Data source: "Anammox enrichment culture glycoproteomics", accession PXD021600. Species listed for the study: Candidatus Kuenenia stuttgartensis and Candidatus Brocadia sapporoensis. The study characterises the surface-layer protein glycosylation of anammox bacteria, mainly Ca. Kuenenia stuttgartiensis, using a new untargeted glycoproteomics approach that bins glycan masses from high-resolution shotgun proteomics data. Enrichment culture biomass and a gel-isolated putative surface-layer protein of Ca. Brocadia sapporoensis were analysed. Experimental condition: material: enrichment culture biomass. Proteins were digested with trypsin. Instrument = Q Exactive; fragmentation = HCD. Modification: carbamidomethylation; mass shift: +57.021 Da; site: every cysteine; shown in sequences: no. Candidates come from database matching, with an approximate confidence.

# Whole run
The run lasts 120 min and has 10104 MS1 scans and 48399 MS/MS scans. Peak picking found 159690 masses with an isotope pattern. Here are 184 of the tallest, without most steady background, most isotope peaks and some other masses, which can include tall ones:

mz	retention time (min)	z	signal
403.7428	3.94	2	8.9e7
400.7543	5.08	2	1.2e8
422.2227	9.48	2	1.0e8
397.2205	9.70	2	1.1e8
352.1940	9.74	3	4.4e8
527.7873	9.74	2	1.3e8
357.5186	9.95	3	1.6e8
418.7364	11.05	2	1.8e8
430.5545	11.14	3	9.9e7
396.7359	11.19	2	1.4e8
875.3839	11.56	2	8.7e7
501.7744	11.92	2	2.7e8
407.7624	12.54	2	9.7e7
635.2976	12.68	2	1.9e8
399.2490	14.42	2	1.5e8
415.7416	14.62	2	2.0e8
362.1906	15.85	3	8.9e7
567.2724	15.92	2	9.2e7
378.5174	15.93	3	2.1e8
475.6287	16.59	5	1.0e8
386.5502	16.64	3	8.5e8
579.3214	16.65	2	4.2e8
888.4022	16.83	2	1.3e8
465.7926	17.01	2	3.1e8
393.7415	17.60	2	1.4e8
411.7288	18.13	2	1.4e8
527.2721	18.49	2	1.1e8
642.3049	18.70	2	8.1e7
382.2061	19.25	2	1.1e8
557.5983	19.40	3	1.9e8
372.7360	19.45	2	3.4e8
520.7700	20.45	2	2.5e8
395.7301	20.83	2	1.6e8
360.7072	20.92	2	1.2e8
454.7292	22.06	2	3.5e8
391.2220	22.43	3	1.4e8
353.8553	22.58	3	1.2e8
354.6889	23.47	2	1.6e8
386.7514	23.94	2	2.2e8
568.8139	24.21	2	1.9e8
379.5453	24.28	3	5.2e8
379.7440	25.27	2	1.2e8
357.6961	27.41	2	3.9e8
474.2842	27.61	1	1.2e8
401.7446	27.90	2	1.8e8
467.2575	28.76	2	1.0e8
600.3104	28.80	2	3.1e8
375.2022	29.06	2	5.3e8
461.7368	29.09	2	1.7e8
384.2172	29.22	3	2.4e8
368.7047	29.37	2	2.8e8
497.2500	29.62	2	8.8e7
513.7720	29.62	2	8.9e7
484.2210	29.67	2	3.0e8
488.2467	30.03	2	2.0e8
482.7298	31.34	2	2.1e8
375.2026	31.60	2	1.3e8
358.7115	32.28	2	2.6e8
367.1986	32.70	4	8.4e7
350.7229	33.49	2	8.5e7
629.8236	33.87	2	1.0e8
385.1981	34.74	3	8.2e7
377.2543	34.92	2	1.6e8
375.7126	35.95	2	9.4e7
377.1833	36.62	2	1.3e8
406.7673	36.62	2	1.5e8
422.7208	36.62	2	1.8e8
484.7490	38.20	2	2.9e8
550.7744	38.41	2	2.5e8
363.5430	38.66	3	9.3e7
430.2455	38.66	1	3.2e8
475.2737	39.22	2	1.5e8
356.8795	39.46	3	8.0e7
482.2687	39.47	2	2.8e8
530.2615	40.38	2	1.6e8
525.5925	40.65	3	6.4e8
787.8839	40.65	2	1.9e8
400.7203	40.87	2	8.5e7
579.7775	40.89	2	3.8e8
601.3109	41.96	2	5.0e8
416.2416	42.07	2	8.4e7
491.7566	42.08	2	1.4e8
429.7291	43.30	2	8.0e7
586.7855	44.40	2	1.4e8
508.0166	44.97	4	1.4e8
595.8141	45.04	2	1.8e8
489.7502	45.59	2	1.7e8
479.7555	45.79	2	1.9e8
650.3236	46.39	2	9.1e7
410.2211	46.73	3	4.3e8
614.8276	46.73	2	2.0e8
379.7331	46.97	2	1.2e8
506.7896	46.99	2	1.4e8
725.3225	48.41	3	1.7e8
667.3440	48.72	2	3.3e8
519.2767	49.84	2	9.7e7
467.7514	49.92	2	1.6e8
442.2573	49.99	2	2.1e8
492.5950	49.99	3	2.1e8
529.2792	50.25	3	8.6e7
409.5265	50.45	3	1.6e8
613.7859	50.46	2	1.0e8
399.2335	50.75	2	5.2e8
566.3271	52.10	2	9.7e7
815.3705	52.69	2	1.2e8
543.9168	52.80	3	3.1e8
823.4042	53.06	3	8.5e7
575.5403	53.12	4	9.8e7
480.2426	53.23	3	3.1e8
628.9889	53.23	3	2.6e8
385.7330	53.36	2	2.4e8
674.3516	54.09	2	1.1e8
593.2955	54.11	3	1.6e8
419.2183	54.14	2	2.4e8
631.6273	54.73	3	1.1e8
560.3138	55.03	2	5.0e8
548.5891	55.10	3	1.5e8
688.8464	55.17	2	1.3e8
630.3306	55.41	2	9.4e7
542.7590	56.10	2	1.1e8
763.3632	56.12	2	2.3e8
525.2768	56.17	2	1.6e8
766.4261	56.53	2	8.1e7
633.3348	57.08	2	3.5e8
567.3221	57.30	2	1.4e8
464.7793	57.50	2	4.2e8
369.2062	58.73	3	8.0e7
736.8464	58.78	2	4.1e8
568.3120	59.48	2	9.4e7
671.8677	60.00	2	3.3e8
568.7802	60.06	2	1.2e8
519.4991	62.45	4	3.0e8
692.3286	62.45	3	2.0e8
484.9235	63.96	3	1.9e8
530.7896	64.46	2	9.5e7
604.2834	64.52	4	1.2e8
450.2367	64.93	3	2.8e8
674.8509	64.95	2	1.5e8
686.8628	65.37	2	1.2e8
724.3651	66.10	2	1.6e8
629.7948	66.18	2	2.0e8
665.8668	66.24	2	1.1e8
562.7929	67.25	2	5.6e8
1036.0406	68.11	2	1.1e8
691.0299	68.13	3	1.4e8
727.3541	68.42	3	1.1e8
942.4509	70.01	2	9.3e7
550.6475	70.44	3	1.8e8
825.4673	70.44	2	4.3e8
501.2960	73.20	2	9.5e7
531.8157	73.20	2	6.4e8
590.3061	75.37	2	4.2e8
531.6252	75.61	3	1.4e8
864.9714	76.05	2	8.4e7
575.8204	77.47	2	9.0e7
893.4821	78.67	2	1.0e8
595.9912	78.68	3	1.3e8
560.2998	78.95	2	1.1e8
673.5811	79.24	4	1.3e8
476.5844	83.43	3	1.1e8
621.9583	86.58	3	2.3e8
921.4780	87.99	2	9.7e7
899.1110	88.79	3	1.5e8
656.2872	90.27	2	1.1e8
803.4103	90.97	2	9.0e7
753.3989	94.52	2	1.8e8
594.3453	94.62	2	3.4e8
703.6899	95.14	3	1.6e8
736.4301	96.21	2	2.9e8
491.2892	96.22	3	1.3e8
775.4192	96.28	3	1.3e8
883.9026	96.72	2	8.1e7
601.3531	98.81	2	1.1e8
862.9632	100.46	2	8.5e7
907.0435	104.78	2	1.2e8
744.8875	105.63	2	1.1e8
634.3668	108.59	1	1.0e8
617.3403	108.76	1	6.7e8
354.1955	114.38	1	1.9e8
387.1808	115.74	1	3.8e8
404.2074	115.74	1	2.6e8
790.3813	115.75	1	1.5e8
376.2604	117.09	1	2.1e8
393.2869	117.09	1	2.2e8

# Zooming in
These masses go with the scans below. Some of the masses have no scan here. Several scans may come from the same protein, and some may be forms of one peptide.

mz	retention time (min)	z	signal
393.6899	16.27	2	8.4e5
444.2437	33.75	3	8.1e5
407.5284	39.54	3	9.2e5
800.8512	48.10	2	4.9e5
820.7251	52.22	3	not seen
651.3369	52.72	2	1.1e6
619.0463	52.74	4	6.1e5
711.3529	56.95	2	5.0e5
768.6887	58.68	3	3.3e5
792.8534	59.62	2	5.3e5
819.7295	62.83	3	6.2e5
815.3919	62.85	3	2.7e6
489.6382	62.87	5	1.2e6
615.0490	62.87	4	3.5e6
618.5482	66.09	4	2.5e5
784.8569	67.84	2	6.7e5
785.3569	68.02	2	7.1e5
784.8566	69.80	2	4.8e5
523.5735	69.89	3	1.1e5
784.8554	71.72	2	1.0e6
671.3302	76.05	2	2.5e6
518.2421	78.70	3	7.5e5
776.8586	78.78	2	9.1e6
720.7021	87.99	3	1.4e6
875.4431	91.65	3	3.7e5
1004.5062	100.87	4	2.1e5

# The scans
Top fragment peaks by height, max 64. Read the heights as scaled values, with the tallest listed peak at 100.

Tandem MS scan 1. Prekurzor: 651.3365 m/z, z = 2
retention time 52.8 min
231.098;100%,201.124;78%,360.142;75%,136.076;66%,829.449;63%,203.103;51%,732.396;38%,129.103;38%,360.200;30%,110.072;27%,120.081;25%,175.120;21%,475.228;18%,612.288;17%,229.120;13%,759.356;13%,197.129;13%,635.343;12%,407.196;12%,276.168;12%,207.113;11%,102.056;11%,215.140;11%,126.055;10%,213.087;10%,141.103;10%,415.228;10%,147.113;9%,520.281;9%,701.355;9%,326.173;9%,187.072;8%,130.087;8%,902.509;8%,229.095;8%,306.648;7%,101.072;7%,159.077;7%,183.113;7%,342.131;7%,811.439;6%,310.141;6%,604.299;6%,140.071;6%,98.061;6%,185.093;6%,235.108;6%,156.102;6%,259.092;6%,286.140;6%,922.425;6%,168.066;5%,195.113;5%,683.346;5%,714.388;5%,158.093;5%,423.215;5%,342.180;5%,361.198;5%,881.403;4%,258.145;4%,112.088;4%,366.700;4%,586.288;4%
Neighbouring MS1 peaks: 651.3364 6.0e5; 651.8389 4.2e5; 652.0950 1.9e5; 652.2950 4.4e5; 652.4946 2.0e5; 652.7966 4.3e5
Candidates, best first:
* TEEIPPPDLYK | confident, 99%
Explained peaks: 102.056 immonium E, 129.103 y1-H2O, 130.087 y1-NH3, 136.076 immonium Y, 147.113 y1, 195.113 internal-PP, 201.124 internal-DL-CO, 203.103 a2, 213.087 b2-H2O, 229.120 internal-DL, 231.098 b2, 259.092 internal-EE, 310.141 internal-PPD, 326.173 internal-PDL, 342.131 b3-H2O, 360.142 b3, 366.700 y6++, 407.196 internal-PPPD, 415.228 y7++, 520.281 y4-H2O, 586.288 internal-PPDLY, 635.343 y5, 683.346 internal-PPPDLY, 714.388 y6-H2O, 732.396 y6, 811.439 y7-H2O, 829.449 y7

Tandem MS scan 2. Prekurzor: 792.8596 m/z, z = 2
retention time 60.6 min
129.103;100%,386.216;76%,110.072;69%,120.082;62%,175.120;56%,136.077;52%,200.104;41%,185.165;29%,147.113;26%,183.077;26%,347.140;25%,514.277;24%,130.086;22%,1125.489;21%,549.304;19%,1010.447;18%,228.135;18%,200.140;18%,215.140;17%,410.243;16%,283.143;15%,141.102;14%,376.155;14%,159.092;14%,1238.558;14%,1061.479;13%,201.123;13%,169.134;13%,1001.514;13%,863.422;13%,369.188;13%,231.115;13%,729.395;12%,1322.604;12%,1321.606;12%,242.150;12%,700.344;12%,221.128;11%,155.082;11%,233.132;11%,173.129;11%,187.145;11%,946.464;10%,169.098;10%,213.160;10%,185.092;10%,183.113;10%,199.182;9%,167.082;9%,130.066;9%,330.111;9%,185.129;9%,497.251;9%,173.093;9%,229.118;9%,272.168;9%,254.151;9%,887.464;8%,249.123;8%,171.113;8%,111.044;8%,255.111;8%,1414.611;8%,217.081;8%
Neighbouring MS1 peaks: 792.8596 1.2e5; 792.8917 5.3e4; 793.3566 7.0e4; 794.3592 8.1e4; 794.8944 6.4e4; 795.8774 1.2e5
Candidates, best first:
* AQM(ox)LDM(ox)YWQPNR | fairly confident, 90%
Explained peaks: 136.077 immonium Y, 159.092 immonium W, 175.120 y1, 183.077 b2-NH3, 200.104 b2, 283.143 b3-CH4SO, 330.111 b3-NH3, 347.140 b3, 369.188 y3-NH3, 376.155 internal-M(ox)LD, 386.216 y3, 497.251 y4-NH3, 514.277 y4, 700.344 y5, 863.422 y6, 1010.447 y7, 1061.479 y8-CH4SO, 1125.489 y8, 1238.558 y9, 1321.606 y10-CH4SO, 1322.604 y10-CH4SO iso1

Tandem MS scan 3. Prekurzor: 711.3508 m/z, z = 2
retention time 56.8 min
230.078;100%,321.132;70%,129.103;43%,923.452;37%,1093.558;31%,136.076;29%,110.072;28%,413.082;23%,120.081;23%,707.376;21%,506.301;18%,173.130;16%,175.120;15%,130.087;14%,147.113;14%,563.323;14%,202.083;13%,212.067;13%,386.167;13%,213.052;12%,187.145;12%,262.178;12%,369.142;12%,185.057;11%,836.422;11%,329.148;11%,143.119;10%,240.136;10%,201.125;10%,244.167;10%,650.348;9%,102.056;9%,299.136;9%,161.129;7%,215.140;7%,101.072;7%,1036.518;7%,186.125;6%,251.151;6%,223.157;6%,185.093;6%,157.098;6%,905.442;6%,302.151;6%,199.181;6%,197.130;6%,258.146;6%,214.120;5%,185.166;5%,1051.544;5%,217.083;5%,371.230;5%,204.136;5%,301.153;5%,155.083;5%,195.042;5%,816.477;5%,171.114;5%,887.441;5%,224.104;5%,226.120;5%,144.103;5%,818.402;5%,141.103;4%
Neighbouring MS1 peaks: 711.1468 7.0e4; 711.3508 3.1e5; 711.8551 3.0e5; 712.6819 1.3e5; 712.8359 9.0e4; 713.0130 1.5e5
Candidates, best first: no reliable match

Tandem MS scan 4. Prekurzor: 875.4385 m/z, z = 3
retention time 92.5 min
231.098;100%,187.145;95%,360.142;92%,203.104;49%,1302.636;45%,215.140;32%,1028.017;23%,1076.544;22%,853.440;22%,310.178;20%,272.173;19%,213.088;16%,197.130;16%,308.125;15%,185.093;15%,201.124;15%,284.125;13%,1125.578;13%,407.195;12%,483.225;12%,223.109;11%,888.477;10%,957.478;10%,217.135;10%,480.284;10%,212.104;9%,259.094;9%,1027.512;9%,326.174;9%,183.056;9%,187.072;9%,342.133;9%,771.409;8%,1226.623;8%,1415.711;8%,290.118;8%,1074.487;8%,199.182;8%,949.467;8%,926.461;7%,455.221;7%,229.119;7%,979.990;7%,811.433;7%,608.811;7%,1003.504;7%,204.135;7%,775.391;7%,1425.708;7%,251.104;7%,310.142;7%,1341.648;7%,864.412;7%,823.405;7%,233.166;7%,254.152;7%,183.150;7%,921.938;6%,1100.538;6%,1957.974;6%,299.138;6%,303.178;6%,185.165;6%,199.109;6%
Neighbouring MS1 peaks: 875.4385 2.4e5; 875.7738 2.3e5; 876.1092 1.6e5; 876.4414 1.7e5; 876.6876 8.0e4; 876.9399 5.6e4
Compared with scan 1, this peptide measures about 1322.64 Da heavier. Shared peaks include that scan's b2 and b3. Shifted by that mass, divided by the ion's charge: that scan's y5 to 1957.974 (y16 here), y6++ to 1028.017 (y17++ here), y7++ to 1076.544 (y18++ here).
Candidates, best first:
* TEEIPPPDLYKDTPAWYQAVYK | confident, 99%
Explained peaks: 199.109 internal-TP, 201.124 internal-DL-CO, 203.104 a2, 213.088 b2-H2O, 229.119 internal-DL, 231.098 b2, 259.094 internal-EE, 310.142 internal-PPD, 310.178 y2, 326.174 internal-PDL, 342.133 b3-H2O, 360.142 b3, 407.195 internal-YKD, 480.284 y4, 771.409 y6, 957.478 y7, 1028.017 y17++, 1076.544 y18++, 1125.578 y9, 1226.623 y10, 1341.648 y11, 1957.974 y16

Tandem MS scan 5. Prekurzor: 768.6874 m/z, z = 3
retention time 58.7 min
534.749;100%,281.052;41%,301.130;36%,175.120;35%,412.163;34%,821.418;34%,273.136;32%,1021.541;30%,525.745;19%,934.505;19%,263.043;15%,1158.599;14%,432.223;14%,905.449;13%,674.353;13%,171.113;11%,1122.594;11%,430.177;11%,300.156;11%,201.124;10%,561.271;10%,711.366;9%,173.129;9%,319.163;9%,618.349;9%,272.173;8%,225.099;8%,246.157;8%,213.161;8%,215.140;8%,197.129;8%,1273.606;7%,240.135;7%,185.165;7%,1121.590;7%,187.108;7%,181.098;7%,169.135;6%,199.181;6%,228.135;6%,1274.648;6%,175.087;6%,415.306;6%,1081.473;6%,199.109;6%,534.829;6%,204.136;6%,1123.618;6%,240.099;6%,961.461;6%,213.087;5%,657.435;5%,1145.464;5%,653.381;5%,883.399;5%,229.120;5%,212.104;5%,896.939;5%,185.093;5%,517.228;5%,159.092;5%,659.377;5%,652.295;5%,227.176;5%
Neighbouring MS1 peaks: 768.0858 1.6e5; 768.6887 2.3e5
Candidates, best first:
* HYEPM(ox)ENLDHSIFIEQER as its M+1 isotope | fairly confident, 95%
Explained peaks: 175.120 y1, 273.136 a2, 301.130 b2, 412.163 b3-H2O, 430.177 b3, 432.223 y3, 561.271 y4, 674.353 y5, 821.418 y6, 934.505 y7, 1021.541 y8, 1081.473 b9-CH4SO, 1145.464 b9, 1158.599 y9, 1273.606 y10

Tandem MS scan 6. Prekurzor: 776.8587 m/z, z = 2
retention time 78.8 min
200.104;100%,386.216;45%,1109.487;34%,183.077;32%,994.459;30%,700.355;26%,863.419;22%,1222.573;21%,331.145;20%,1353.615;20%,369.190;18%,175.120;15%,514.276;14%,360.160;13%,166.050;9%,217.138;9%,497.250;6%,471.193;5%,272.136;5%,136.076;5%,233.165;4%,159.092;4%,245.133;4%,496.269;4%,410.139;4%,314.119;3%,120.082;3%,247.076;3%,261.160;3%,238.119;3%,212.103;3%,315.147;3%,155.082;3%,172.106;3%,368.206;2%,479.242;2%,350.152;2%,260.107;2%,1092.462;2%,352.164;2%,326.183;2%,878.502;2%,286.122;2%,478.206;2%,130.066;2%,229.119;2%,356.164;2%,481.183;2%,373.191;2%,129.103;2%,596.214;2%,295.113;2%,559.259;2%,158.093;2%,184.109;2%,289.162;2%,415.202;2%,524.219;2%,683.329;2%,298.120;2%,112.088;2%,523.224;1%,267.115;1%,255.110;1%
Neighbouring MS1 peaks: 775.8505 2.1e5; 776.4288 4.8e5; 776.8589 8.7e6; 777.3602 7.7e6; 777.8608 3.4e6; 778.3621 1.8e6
Relative to scan 2, this peptide measures about 32.00 Da lighter. Shared peaks include that scan's b2, y1, y3, y4, y5 and y6.
Candidates, best first:
* AQMLDMYWQPNR | confident, 99%
Explained peaks: 112.088 immonium R-NH3, 136.076 immonium Y, 158.093 y1-NH3, 159.092 immonium W, 172.106 a2, 175.120 y1, 183.077 b2-NH3, 184.109 internal-PN-CO, 200.104 b2, 212.103 internal-PN, 217.138 internal-ML-CO, 229.119 internal-LD, 245.133 internal-ML, 247.076 internal-DM, 260.107 internal-QM, 267.115 internal-MY-CO, 272.136 y2-NH3, 289.162 y2, 295.113 internal-MY, 314.119 b3-NH3, 315.147 internal-WQ, 331.145 b3, 350.152 internal-YW, 360.160 internal-MLD, 368.206 y3-H2O, 369.190 y3-NH3, 373.191 internal-QML, 386.216 y3, 410.139 internal-DMY, 497.250 y4-NH3, 514.276 y4, 523.224 internal-LDMY, 559.259 b5, 683.329 y5-NH3, 700.355 y5, 863.419 y6, 994.459 y7, 1092.462 y8-NH3, 1109.487 y8, 1222.573 y9, 1353.615 y10

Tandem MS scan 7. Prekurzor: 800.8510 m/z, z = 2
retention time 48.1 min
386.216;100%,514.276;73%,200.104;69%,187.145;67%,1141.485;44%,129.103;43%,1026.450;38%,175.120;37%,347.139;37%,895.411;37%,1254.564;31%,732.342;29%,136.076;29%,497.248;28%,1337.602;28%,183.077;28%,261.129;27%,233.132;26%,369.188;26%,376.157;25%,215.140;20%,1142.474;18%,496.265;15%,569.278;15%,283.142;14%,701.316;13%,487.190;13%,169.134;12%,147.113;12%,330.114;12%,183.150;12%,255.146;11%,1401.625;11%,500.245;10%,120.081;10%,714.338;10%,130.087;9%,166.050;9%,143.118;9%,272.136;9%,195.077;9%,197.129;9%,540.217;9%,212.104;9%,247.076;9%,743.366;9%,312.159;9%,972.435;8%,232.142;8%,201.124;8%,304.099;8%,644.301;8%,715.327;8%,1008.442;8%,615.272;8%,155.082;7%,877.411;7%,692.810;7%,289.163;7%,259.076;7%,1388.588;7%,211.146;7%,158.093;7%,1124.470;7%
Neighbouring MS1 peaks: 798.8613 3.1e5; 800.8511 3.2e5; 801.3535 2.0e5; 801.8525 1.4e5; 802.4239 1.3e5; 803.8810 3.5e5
Against scan 2, the neutral mass is about 15.98 Da heavier. Shared peaks include that scan's b2, b3, y1, y3 and y4. Shifted by that mass: scan 2's y7 to 1026.450, y8 to 1141.485, y9 to 1254.564.
Candidates, best first:
* AQM(ox)LDMYW(diox)QPNR | fairly confident, 90%
Explained peaks: 136.076 immonium Y, 158.093 y1-NH3, 175.120 y1, 183.077 b2-NH3, 200.104 b2, 212.104 internal-PN, 233.132 internal-M(ox)L-CO, 247.076 internal-DM, 261.129 internal-M(ox)L, 272.136 y2-NH3, 283.142 b3-CH4SO, 289.163 y2, 330.114 b3-NH3, 347.139 b3, 369.188 y3-NH3, 376.157 internal-M(ox)LD, 386.216 y3, 496.265 y4-H2O, 497.248 y4-NH3, 514.276 y4, 732.342 y5, 895.411 y6, 1026.450 y7, 1141.485 y8, 1254.564 y9, 1337.602 y10-CH4SO

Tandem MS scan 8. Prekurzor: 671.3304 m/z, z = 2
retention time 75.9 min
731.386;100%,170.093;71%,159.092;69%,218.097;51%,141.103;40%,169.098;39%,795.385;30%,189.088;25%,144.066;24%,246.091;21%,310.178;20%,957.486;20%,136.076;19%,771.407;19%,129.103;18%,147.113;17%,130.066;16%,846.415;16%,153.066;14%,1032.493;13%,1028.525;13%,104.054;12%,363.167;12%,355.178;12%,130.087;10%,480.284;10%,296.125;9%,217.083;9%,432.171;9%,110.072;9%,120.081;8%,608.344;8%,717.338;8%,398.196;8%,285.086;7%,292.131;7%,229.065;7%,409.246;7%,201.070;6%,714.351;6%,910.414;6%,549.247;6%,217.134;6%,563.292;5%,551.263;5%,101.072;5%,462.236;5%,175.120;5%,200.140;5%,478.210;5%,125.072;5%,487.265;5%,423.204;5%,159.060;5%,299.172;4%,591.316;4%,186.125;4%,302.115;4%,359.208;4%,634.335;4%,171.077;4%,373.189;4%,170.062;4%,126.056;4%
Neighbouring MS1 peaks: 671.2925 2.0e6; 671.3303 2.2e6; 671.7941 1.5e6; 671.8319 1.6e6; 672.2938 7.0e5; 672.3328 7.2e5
Relative to scan 4, the neutral mass is about 1282.65 Da lighter. The peaks in common include scan 4's y2, y4, y6 and y7.
Candidates, best first:
* DTPAWYQAVYK | confident, 99%
Explained peaks: 101.072 immonium Q, 129.103 y1-H2O, 130.087 y1-NH3, 136.076 immonium Y, 147.113 y1, 159.092 immonium W, 189.088 a2, 217.083 b2, 296.125 b3-H2O, 299.172 internal-QAV, 310.178 y2, 355.178 internal-PAW, 363.167 internal-YQA, 409.246 y3, 462.236 internal-YQAV, 478.210 internal-WYQ, 480.284 y4, 549.247 internal-AWYQ, 563.292 y9++, 591.316 y5-NH3, 608.344 y5, 717.338 internal-PAWYQA, 771.407 y6, 957.486 y7, 1028.525 y8

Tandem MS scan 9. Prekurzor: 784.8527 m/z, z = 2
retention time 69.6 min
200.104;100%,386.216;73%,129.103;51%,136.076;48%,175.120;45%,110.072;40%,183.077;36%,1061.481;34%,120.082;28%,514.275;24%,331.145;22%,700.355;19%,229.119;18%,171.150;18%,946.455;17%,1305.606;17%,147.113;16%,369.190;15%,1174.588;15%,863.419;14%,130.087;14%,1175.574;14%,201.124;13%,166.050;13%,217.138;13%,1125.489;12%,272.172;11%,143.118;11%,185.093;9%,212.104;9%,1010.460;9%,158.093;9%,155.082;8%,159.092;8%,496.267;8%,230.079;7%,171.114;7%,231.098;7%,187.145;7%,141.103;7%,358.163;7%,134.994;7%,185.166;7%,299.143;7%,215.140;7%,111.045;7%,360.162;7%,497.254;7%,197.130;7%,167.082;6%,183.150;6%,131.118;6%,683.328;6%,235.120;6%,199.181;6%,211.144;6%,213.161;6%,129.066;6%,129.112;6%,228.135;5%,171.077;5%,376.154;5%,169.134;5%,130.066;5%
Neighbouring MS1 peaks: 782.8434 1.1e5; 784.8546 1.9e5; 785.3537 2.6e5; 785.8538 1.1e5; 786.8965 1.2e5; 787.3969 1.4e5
Compared with scan 2, the neutral mass is about 16.01 Da lighter. Recurring here: scan 2's b2, y1, y3, y4, y5, y6, y7 and y8.
Candidates, best first:
* AQMLDM(ox)YWQPNR | fairly confident, 90%
Explained peaks: 136.076 immonium Y, 158.093 y1-NH3, 159.092 immonium W, 175.120 y1, 183.077 b2-NH3, 200.104 b2, 201.124 internal-LD-CO, 212.104 internal-PN, 229.119 internal-LD, 331.145 b3, 360.162 internal-MLD, 369.190 y3-NH3, 376.154 internal-LDM(ox), 386.216 y3, 496.267 y4-H2O, 497.254 y4-NH3, 514.275 y4, 683.328 y5-NH3, 700.355 y5, 863.419 y6, 946.455 y7-CH4SO, 1010.460 y7, 1061.481 y8-CH4SO, 1125.489 y8, 1305.606 y10-CH4SO

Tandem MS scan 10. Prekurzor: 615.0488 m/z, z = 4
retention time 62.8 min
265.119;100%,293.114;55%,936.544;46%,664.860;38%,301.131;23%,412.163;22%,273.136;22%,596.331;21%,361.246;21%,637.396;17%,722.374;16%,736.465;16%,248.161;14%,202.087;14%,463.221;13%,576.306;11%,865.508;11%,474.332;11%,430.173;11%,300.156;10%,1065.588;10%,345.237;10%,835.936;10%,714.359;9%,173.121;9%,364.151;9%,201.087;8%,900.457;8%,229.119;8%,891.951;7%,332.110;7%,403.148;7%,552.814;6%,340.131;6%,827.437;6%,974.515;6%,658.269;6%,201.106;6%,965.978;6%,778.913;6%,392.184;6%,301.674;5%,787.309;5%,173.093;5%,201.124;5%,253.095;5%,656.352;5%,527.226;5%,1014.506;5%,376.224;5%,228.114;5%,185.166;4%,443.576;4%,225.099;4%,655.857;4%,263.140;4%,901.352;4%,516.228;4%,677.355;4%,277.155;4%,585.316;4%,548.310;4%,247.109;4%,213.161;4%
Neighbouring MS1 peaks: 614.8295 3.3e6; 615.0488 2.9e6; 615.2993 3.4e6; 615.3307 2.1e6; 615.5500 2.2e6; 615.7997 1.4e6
Candidates, best first:
* HYEPMENLDHSIFIEQER(me)R | leaning, 70%
* HYEPMENLDHSIFIEQE(me)RR | doubtful, 10%
* HYEPMENLDHSIFIEQERR(me) | doubtful, 5%
Localization is not certain.
Explained peaks (top candidate): 173.121 y2++, 273.136 a2, 301.131 b2, 301.674 y4++, 345.237 y2, 412.163 b3-H2O, 430.173 b3, 443.576 y10+++, 527.226 b4, 552.814 y8++, 585.316 y4-NH3, 596.331 y9++, 655.857 y10-H2O++, 656.352 y10-NH3++, 658.269 b5, 664.860 y10++, 714.359 y5-NH3, 722.374 y11++, 778.913 y12++, 787.309 b6, 827.437 y6-NH3, 835.936 y13++, 891.951 y14-NH3++, 900.457 y14++, 901.352 b7, 965.978 y15++, 974.515 y7-NH3, 1014.506 y16++

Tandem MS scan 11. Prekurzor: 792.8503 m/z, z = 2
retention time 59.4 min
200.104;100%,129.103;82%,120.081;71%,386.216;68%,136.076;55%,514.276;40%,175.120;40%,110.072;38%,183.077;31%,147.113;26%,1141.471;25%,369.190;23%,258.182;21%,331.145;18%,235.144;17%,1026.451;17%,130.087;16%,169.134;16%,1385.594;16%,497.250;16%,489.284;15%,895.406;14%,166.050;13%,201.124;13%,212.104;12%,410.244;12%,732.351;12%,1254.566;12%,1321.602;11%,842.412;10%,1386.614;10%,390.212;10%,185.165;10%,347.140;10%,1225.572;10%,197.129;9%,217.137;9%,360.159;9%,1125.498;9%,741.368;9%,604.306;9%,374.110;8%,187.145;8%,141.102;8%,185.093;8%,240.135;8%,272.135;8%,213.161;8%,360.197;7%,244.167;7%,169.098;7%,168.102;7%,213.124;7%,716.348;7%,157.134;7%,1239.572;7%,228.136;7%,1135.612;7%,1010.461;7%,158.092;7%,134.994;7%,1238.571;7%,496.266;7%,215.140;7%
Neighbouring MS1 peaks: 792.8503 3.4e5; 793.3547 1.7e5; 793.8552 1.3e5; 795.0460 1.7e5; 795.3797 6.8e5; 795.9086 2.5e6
Same precursor as scan 2. A modification may sit on another residue here, which would move the fragments between the two sites. Shared peaks include that scan's b2, y1, y3 and y4.
Candidates, best first:
* AQMLDM(ox)YW(ox)QPNR | fairly confident, 95%
Explained peaks: 136.076 immonium Y, 158.092 y1-NH3, 175.120 y1, 183.077 b2-NH3, 200.104 b2, 212.104 internal-PN, 272.135 y2-NH3, 331.145 b3, 360.159 internal-MLD, 369.190 y3-NH3, 386.216 y3, 496.266 y4-H2O, 497.250 y4-NH3, 514.276 y4, 716.348 y5, 1026.451 y7, 1141.471 y8, 1254.566 y9, 1321.602 y10-CH4SO, 1385.594 y10

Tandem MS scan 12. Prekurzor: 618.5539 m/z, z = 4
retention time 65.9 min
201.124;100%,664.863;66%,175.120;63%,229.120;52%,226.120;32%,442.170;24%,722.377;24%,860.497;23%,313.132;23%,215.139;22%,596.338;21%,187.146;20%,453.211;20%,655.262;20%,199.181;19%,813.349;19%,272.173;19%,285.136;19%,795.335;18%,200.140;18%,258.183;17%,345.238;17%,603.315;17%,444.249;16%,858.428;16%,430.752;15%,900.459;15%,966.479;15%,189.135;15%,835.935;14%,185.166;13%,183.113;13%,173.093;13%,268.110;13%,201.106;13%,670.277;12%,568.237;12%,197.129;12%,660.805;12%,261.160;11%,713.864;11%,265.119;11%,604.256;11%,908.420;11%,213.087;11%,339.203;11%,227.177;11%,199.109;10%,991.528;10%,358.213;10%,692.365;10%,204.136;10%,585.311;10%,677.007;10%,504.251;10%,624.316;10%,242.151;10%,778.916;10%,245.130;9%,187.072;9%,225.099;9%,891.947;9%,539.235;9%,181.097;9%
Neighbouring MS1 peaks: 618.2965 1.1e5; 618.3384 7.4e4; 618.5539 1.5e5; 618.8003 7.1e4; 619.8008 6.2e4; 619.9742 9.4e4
Candidates, best first:
* HYE(me)PMENLDHSIFIEQER(me)R | tentative, 55%
* HYE(me)PMENLDHSIFIEQE(me)RR | doubtful, 10%
* HYE(me)PMENLDHSIFIEQERR(me) | doubtful, 5%
* HYEPME(me)NLDHSIFIEQER(me)R | doubtful, 5%
Localization is not certain.
Explained peaks (top candidate): 175.120 y1, 345.238 y2, 453.211 internal-LDHS, 585.311 y4-NH3, 596.338 y9++, 664.863 y10++, 713.864 y11-NH3++, 722.377 y11++, 778.916 y12++, 835.935 y13++, 891.947 y14-NH3++, 900.459 y14++, 991.528 y7

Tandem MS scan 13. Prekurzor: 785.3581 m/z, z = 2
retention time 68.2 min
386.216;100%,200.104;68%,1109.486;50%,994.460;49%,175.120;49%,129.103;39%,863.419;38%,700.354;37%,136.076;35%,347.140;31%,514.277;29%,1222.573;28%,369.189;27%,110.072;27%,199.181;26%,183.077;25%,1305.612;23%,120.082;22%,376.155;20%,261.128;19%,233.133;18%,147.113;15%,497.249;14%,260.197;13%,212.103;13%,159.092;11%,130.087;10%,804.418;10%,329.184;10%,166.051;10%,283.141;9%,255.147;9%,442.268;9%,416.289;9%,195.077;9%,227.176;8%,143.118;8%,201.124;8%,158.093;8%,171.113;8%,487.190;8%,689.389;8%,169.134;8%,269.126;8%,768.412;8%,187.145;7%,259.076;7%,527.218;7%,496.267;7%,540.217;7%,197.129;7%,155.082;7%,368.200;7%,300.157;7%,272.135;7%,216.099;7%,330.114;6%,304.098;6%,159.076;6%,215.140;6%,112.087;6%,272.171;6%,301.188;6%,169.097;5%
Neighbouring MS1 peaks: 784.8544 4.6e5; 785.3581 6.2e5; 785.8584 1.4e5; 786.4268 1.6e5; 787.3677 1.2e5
Candidates, best first:
* AQM(ox)LDMYWQPNR as its M+1 isotope | confident, 99%
Explained peaks: 112.087 immonium R-NH3, 136.076 immonium Y, 158.093 y1-NH3, 159.092 immonium W, 175.120 y1, 183.077 b2-NH3, 200.104 b2, 212.103 internal-PN, 233.133 internal-M(ox)L-CO, 261.128 internal-M(ox)L, 272.135 y2-NH3, 283.141 b3-CH4SO, 330.114 b3-NH3, 347.140 b3, 369.189 y3-NH3, 376.155 internal-M(ox)LD, 386.216 y3, 496.267 y4-H2O, 497.249 y4-NH3, 514.277 y4, 700.354 y5, 863.419 y6, 994.460 y7, 1109.486 y8, 1222.573 y9, 1305.612 y10-CH4SO

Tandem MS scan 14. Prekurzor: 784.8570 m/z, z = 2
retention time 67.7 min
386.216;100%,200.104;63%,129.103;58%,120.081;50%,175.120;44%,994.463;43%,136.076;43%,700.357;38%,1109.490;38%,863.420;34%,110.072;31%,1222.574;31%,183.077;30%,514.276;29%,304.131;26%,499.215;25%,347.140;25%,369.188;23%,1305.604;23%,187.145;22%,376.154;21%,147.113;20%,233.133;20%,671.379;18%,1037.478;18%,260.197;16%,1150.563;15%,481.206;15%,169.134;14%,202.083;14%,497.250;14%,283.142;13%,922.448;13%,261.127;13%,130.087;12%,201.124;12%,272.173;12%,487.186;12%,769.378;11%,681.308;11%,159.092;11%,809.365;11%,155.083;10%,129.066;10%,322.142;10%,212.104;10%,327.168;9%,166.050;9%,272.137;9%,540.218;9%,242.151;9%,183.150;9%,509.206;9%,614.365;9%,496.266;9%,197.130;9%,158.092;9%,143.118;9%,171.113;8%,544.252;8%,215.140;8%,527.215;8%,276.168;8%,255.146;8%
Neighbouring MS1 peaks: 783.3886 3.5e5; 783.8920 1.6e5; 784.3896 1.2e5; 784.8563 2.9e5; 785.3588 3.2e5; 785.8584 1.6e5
The same precursor as scan 9, but 2 min earlier. A modification may sit on another residue here, which would move the fragments between the two sites. The peaks in common include scan 9's b2, y1, y3, y4, y5 and y6.
Candidates, best first:
* AQM(ox)LDMYWQPNR | confident, 99%
Explained peaks: 136.076 immonium Y, 158.092 y1-NH3, 159.092 immonium W, 175.120 y1, 183.077 b2-NH3, 200.104 b2, 212.104 internal-PN, 233.133 internal-M(ox)L-CO, 261.127 internal-M(ox)L, 272.137 y2-NH3, 283.142 b3-CH4SO, 347.140 b3, 369.188 y3-NH3, 376.154 internal-M(ox)LD, 386.216 y3, 496.266 y4-H2O, 497.250 y4-NH3, 514.276 y4, 700.357 y5, 863.420 y6, 994.463 y7, 1109.490 y8, 1222.574 y9, 1305.604 y10-CH4SO

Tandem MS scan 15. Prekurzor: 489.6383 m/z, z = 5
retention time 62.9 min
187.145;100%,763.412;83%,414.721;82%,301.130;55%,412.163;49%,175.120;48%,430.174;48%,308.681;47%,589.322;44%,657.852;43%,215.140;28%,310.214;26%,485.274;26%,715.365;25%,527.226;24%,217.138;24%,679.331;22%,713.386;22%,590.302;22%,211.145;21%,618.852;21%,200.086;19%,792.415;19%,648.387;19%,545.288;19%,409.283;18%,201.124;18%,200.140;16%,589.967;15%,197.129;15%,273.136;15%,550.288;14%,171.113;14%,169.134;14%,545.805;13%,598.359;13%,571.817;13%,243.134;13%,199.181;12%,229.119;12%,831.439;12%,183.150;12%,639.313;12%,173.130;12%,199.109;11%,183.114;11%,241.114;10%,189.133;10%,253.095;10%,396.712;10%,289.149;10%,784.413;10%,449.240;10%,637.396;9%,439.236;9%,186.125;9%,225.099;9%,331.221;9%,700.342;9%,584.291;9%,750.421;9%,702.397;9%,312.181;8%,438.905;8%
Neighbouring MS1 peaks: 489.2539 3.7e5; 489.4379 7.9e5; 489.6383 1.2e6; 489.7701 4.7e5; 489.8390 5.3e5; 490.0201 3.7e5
Candidates, best first:
* HYEPMENLDHSIFIEQERR as its M+1 isotope | confident, 98%
Explained peaks: 175.120 y1, 273.136 a2, 301.130 b2, 331.221 y2, 412.163 b3-H2O, 430.174 b3, 438.905 y10+++, 439.236 y10+++ iso1, 527.226 b4, 545.805 y8++, 589.322 y9++, 657.852 y10++, 700.342 y5-NH3, 715.365 y11++

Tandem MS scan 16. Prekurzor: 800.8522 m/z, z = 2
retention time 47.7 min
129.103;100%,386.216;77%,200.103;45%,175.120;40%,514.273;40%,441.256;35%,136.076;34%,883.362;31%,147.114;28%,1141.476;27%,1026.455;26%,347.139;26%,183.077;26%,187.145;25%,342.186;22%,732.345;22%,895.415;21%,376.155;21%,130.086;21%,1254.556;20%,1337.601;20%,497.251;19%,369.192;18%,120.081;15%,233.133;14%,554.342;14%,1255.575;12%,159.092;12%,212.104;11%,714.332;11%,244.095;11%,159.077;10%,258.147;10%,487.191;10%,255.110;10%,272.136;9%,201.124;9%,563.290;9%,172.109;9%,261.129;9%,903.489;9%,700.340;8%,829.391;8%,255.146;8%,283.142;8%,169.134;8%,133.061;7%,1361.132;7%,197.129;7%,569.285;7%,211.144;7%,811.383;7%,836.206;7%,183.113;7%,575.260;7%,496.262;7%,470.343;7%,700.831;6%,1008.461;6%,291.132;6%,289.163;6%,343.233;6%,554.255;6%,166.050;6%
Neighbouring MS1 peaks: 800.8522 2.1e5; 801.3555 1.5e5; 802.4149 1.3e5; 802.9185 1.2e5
Same precursor as scan 7 and at about the same time. The peaks in common include scan 7's y2, y3, y4, y5, y6, y7, y8 and y9.
Candidates, best first:
* AQM(ox)LDMYW(diox)QPNR | fairly confident, 90%
Explained peaks: 136.076 immonium Y, 159.092 immonium W, 172.109 a2, 175.120 y1, 183.077 b2-NH3, 200.103 b2, 212.104 internal-PN, 233.133 internal-M(ox)L-CO, 261.129 internal-M(ox)L, 272.136 y2-NH3, 283.142 b3-CH4SO, 289.163 y2, 347.139 b3, 369.192 y3-NH3, 376.155 internal-M(ox)LD, 386.216 y3, 496.262 y4-H2O, 497.251 y4-NH3, 514.273 y4, 732.345 y5, 895.415 y6, 1026.455 y7, 1141.476 y8, 1254.556 y9, 1337.601 y10-CH4SO

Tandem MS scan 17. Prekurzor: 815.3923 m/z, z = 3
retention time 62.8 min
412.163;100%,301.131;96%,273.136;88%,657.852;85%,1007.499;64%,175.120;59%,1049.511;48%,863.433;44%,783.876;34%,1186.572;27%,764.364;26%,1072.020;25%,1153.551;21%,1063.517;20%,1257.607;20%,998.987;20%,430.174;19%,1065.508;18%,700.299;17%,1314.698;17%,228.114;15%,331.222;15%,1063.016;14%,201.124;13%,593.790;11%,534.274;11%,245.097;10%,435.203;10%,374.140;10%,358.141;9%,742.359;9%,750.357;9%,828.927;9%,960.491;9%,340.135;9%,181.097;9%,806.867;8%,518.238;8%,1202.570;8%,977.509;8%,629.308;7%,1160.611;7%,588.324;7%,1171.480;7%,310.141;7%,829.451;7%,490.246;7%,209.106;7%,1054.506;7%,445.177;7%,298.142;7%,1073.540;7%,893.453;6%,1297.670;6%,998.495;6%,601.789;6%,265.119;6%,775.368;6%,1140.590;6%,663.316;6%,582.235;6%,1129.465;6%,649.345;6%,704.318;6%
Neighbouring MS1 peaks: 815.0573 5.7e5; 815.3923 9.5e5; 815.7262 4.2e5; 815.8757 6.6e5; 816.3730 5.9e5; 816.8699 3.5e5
Candidates, best first:
* HYEPMENLDHSIFIEQERR as its M+1 isotope | confident, 99%
Explained peaks: 175.120 y1, 201.124 internal-SI, 273.136 a2, 301.131 b2, 331.222 y2, 412.163 b3-H2O, 430.174 b3, 588.324 y4, 649.345 y10-NH3++, 657.852 y10++, 700.299 internal-PMENLD, 828.927 y13++, 893.453 y14++, 960.491 y7-NH3, 998.495 y16-H2O++, 998.987 y16-NH3++, 1007.499 y16++, 1063.016 y17-H2O++, 1063.517 y17-NH3++, 1072.020 y17++, 1129.465 b9, 1153.551 y18++, 1160.611 y9-NH3, 1297.670 y10-NH3, 1314.698 y10

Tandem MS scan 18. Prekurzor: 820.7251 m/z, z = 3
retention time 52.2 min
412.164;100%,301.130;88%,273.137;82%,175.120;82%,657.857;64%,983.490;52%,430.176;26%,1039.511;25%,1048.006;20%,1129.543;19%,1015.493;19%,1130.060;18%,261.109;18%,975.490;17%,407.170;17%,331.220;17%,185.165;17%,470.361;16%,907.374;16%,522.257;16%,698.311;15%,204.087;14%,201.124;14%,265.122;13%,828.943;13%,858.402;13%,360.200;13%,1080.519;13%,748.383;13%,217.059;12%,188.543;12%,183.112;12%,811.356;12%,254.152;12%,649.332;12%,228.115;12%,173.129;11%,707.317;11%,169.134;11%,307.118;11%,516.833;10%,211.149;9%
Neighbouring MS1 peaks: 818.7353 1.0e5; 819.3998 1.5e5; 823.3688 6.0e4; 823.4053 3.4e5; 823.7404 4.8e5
Candidates, best first:
* HYEPM(ox)ENLDHSIFIEQERR as its M+1 isotope | leaning, 80%
Explained peaks: 173.129 internal-SI-CO, 175.120 y1, 183.112 internal-SI-H2O, 201.124 internal-SI, 273.137 a2, 301.130 b2, 331.220 y2, 412.164 b3-H2O, 430.176 b3, 649.332 y10-NH3++, 657.857 y10++, 828.943 y13++, 983.490 y16-CH4SO++, 1015.493 y16++

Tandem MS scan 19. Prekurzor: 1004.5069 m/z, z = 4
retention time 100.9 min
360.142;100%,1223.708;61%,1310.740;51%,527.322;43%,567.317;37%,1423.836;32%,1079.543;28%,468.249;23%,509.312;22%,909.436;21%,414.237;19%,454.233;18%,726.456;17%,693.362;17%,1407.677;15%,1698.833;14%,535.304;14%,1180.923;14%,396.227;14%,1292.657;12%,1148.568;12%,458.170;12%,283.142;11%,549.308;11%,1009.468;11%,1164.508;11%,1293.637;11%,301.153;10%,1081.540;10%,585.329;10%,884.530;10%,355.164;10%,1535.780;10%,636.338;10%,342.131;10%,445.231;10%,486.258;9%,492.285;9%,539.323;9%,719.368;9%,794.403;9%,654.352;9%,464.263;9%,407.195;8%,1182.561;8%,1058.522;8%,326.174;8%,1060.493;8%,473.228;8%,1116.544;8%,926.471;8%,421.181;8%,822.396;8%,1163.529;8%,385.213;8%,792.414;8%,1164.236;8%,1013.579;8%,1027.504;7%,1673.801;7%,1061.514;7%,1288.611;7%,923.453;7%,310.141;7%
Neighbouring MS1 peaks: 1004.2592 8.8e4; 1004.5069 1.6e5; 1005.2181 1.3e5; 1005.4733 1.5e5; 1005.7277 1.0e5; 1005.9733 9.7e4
Candidates, best first:
* TEEIPPPDLYKDTPAWYQAVYKDNVGLSEGSGPFTK as its M+2 isotope | fairly confident, 90%
Explained peaks: 310.141 internal-PPD, 326.174 internal-PDL, 342.131 b3-H2O, 360.142 b3, 407.195 internal-YKD, 445.231 a4, 473.228 b4, 492.285 y4, 549.308 y5, 636.338 y6, 693.362 y7, 822.396 y8, 909.436 y9, 926.471 y18-NH3++, 1079.543 y11, 1148.568 y31+++, 1180.923 y32+++, 1292.657 y13, 1407.677 y14, 1535.780 y15, 1698.833 y16

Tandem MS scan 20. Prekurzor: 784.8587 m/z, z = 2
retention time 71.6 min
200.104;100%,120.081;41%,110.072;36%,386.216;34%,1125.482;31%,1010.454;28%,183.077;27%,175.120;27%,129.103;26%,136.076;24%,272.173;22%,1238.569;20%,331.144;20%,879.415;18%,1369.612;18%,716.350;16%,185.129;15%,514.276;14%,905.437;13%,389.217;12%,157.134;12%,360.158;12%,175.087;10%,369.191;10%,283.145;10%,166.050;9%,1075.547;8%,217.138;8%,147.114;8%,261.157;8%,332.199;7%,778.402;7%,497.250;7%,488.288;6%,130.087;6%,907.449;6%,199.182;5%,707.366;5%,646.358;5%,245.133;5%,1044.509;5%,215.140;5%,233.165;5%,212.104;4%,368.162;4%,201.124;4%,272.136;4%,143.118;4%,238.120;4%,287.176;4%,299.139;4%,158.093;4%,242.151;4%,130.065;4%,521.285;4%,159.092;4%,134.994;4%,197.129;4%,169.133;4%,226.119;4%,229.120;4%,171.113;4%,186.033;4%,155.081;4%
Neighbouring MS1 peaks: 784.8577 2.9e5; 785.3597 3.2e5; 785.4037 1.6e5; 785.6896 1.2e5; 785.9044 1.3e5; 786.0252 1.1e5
The same precursor as scan 14, but 4 min later. A modification may sit on another residue here, which would move the fragments between the two sites. Recurring here: scan 14's b2, y1, y3 and y4.
Candidates, best first:
* AQMLDMYW(ox)QPNR | confident, 98%
Explained peaks: 136.076 immonium Y, 158.093 y1-NH3, 159.092 immonium W, 175.120 y1, 183.077 b2-NH3, 200.104 b2, 201.124 internal-LD-CO, 212.104 internal-PN, 217.138 internal-ML-CO, 226.119 internal-QP, 229.120 internal-LD, 245.133 internal-ML, 272.136 y2-NH3, 331.144 b3, 360.158 internal-MLD, 369.191 y3-NH3, 386.216 y3, 497.250 y4-NH3, 514.276 y4, 716.350 y5, 879.415 y6, 1010.454 y7, 1125.482 y8, 1238.569 y9, 1369.612 y10
Likely co-fragmented peptide: ALFYGLGSDGTVGANK, charge 2, m/z 785.40; its peaks: 147.114 y1, 185.129 b2, 261.157 y2, 332.199 b3, 389.217 y4, 488.288 y5, 646.358 y7, 905.437 y10, 1075.547 y12

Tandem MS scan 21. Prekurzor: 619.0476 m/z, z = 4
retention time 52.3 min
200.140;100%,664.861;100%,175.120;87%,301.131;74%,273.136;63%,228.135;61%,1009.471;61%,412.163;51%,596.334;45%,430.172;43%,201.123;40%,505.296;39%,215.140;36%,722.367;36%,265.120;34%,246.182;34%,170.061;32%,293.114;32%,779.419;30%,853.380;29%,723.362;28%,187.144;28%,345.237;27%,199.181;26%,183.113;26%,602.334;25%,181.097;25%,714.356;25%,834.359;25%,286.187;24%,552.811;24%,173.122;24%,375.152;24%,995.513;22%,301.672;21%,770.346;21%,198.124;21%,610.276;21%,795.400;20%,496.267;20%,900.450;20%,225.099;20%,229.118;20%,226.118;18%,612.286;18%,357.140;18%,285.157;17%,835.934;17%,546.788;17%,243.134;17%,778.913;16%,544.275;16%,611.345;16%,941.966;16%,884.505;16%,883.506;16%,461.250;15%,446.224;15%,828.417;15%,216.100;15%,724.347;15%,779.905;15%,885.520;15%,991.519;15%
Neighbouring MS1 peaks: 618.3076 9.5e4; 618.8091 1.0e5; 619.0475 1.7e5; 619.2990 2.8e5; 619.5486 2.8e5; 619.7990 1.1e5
Candidates, best first:
* HYEPM(ox)ENLDHSIFIEQER(me)R | leaning, 70%
* HYEPM(ox)ENLDHSIFIEQE(me)RR | doubtful, 15%
Localization is not certain.
Explained peaks (top candidate): 173.122 y2++, 175.120 y1, 273.136 a2, 301.131 b2, 301.672 y4++, 345.237 y2, 412.163 b3-H2O, 430.172 b3, 496.267 y7++, 552.811 y8++, 596.334 y9++, 602.334 y4, 664.861 y10++, 714.356 y5-NH3, 722.367 y11++, 778.913 y12++, 779.419 y12++ iso1, 835.934 y13++, 900.450 y14++, 991.519 y7

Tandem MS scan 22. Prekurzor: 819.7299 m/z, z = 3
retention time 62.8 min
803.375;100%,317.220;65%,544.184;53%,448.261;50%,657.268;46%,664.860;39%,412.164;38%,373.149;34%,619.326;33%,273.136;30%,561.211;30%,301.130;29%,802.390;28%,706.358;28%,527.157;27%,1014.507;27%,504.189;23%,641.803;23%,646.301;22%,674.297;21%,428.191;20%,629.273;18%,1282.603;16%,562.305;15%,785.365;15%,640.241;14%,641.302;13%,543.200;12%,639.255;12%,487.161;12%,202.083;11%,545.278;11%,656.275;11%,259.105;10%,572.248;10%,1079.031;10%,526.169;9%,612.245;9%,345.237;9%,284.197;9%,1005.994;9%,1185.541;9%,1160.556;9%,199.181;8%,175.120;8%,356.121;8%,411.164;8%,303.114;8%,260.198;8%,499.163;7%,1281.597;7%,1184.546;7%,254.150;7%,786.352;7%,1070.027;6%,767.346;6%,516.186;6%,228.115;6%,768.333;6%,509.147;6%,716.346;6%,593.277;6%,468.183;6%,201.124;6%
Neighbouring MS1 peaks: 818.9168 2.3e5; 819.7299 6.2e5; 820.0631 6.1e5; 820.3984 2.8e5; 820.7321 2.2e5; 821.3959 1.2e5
Candidates, best first:
* HYEPMENLDHSIFIEQER(me)R | doubtful, 35%
Explained peaks: 175.120 y1, 273.136 a2, 301.130 b2, 345.237 y2, 412.164 b3-H2O, 664.860 y10++, 1005.994 y16-NH3++, 1014.507 y16++, 1070.027 y17-H2O++, 1079.031 y17++, 1160.556 y18++

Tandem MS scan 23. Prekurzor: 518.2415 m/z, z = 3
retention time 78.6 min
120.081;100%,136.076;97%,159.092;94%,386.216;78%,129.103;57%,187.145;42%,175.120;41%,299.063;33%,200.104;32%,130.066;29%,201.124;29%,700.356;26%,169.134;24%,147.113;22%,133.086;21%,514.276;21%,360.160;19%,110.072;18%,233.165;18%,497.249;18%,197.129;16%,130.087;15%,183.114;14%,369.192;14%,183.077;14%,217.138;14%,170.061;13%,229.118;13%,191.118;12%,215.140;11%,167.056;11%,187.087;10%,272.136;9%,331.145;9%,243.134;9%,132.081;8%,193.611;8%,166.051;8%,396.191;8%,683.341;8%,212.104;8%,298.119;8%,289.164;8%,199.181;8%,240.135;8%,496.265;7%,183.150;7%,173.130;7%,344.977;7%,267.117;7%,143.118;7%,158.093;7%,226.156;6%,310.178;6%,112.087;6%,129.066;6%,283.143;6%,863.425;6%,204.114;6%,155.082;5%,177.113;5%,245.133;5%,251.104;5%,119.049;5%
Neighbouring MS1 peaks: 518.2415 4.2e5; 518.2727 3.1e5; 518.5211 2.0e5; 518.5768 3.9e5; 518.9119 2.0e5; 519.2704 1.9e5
Same neutral mass as scan 6, at another charge and at about the same time. The peaks in common include scan 6's b2, b3, y1, y2, y3, y4, y5 and y6.
Candidates, best first:
* AQMLDMYWQPNR | confident, 99%
Explained peaks: 112.087 immonium R-NH3, 136.076 immonium Y, 158.093 y1-NH3, 159.092 immonium W, 175.120 y1, 183.077 b2-NH3, 193.611 y3++, 200.104 b2, 201.124 internal-LD-CO, 212.104 internal-PN, 217.138 internal-ML-CO, 229.118 internal-LD, 245.133 internal-ML, 272.136 y2-NH3, 289.164 y2, 331.145 b3, 360.160 internal-MLD, 369.192 y3-NH3, 386.216 y3, 496.265 y4-H2O, 497.249 y4-NH3, 514.276 y4, 700.356 y5, 863.425 y6

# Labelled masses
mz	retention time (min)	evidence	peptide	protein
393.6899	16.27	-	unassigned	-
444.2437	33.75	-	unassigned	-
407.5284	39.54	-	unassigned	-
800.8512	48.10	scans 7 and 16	AQM(ox)LDMYW(diox)QPNR	Putative hydroxylamine oxidoreductase hao (A0A2C9CG41)
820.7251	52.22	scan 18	HYEPM(ox)ENLDHSIFIEQERR as its M+1 isotope (uncertain)	Putative hydroxylamine oxidoreductase hao (A0A2C9CG41), if the peptide is right
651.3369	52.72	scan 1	TEEIPPPDLYK	Putative hydroxylamine oxidoreductase hao (A0A2C9CG41)
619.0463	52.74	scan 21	HYEPM(ox)ENLDHSIFIEQER(me)R (site uncertain)	Putative hydroxylamine oxidoreductase hao (A0A2C9CG41)
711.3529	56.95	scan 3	unassigned	-
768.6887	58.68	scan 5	HYEPM(ox)ENLDHSIFIEQER as its M+1 isotope	Putative hydroxylamine oxidoreductase hao (A0A2C9CG41)
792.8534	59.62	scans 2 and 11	AQMLDM(ox)YW(ox)QPNR	Putative hydroxylamine oxidoreductase hao (A0A2C9CG41)
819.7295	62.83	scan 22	HYEPMENLDHSIFIEQER(me)R (only a guess)	Putative hydroxylamine oxidoreductase hao (A0A2C9CG41), if the peptide is right
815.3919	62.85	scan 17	HYEPMENLDHSIFIEQERR as its M+1 isotope	Putative hydroxylamine oxidoreductase hao (A0A2C9CG41)
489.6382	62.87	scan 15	HYEPMENLDHSIFIEQERR as its M+1 isotope	Putative hydroxylamine oxidoreductase hao (A0A2C9CG41)
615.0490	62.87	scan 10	HYEPMENLDHSIFIEQER(me)R (site uncertain)	Putative hydroxylamine oxidoreductase hao (A0A2C9CG41)
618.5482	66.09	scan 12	HYE(me)PMENLDHSIFIEQER(me)R (uncertain)	Putative hydroxylamine oxidoreductase hao (A0A2C9CG41), if the peptide is right
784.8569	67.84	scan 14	AQM(ox)LDMYWQPNR	Putative hydroxylamine oxidoreductase hao (A0A2C9CG41)
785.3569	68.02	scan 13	AQM(ox)LDMYWQPNR as its M+1 isotope	Putative hydroxylamine oxidoreductase hao (A0A2C9CG41)
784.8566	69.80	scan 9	AQMLDM(ox)YWQPNR	Putative hydroxylamine oxidoreductase hao (A0A2C9CG41)
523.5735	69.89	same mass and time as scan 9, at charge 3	AQMLDM(ox)YWQPNR	Putative hydroxylamine oxidoreductase hao (A0A2C9CG41)
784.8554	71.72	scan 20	AQMLDMYW(ox)QPNR	Putative hydroxylamine oxidoreductase hao (A0A2C9CG41)
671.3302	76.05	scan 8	DTPAWYQAVYK	Putative hydroxylamine oxidoreductase hao (A0A2C9CG41)
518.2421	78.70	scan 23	AQMLDMYWQPNR	Putative hydroxylamine oxidoreductase hao (A0A2C9CG41)
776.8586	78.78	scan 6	AQMLDMYWQPNR	Putative hydroxylamine oxidoreductase hao (A0A2C9CG41)
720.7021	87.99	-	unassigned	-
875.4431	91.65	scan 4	TEEIPPPDLYKDTPAWYQAVYK	Putative hydroxylamine oxidoreductase hao (A0A2C9CG41)
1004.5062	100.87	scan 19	TEEIPPPDLYKDTPAWYQAVYKDNVGLSEGSGPFTK as its M+2 isotope	Putative hydroxylamine oxidoreductase hao (A0A2C9CG41)

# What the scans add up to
- Scans 1, 2, 4, 5, 6, 7, 8, 9, 10, 11, 13, 14, 15, 16, 17, 19, 20, 21 and 23: 7 peptides of Putative hydroxylamine oxidoreductase hao (hao_2, A0A2C9CG41, Kuenenia stuttgartiensis). These scans cover residues 36-71 and 75-105 of its 545 residues. Scans 12, 18 and 22 may belong here too.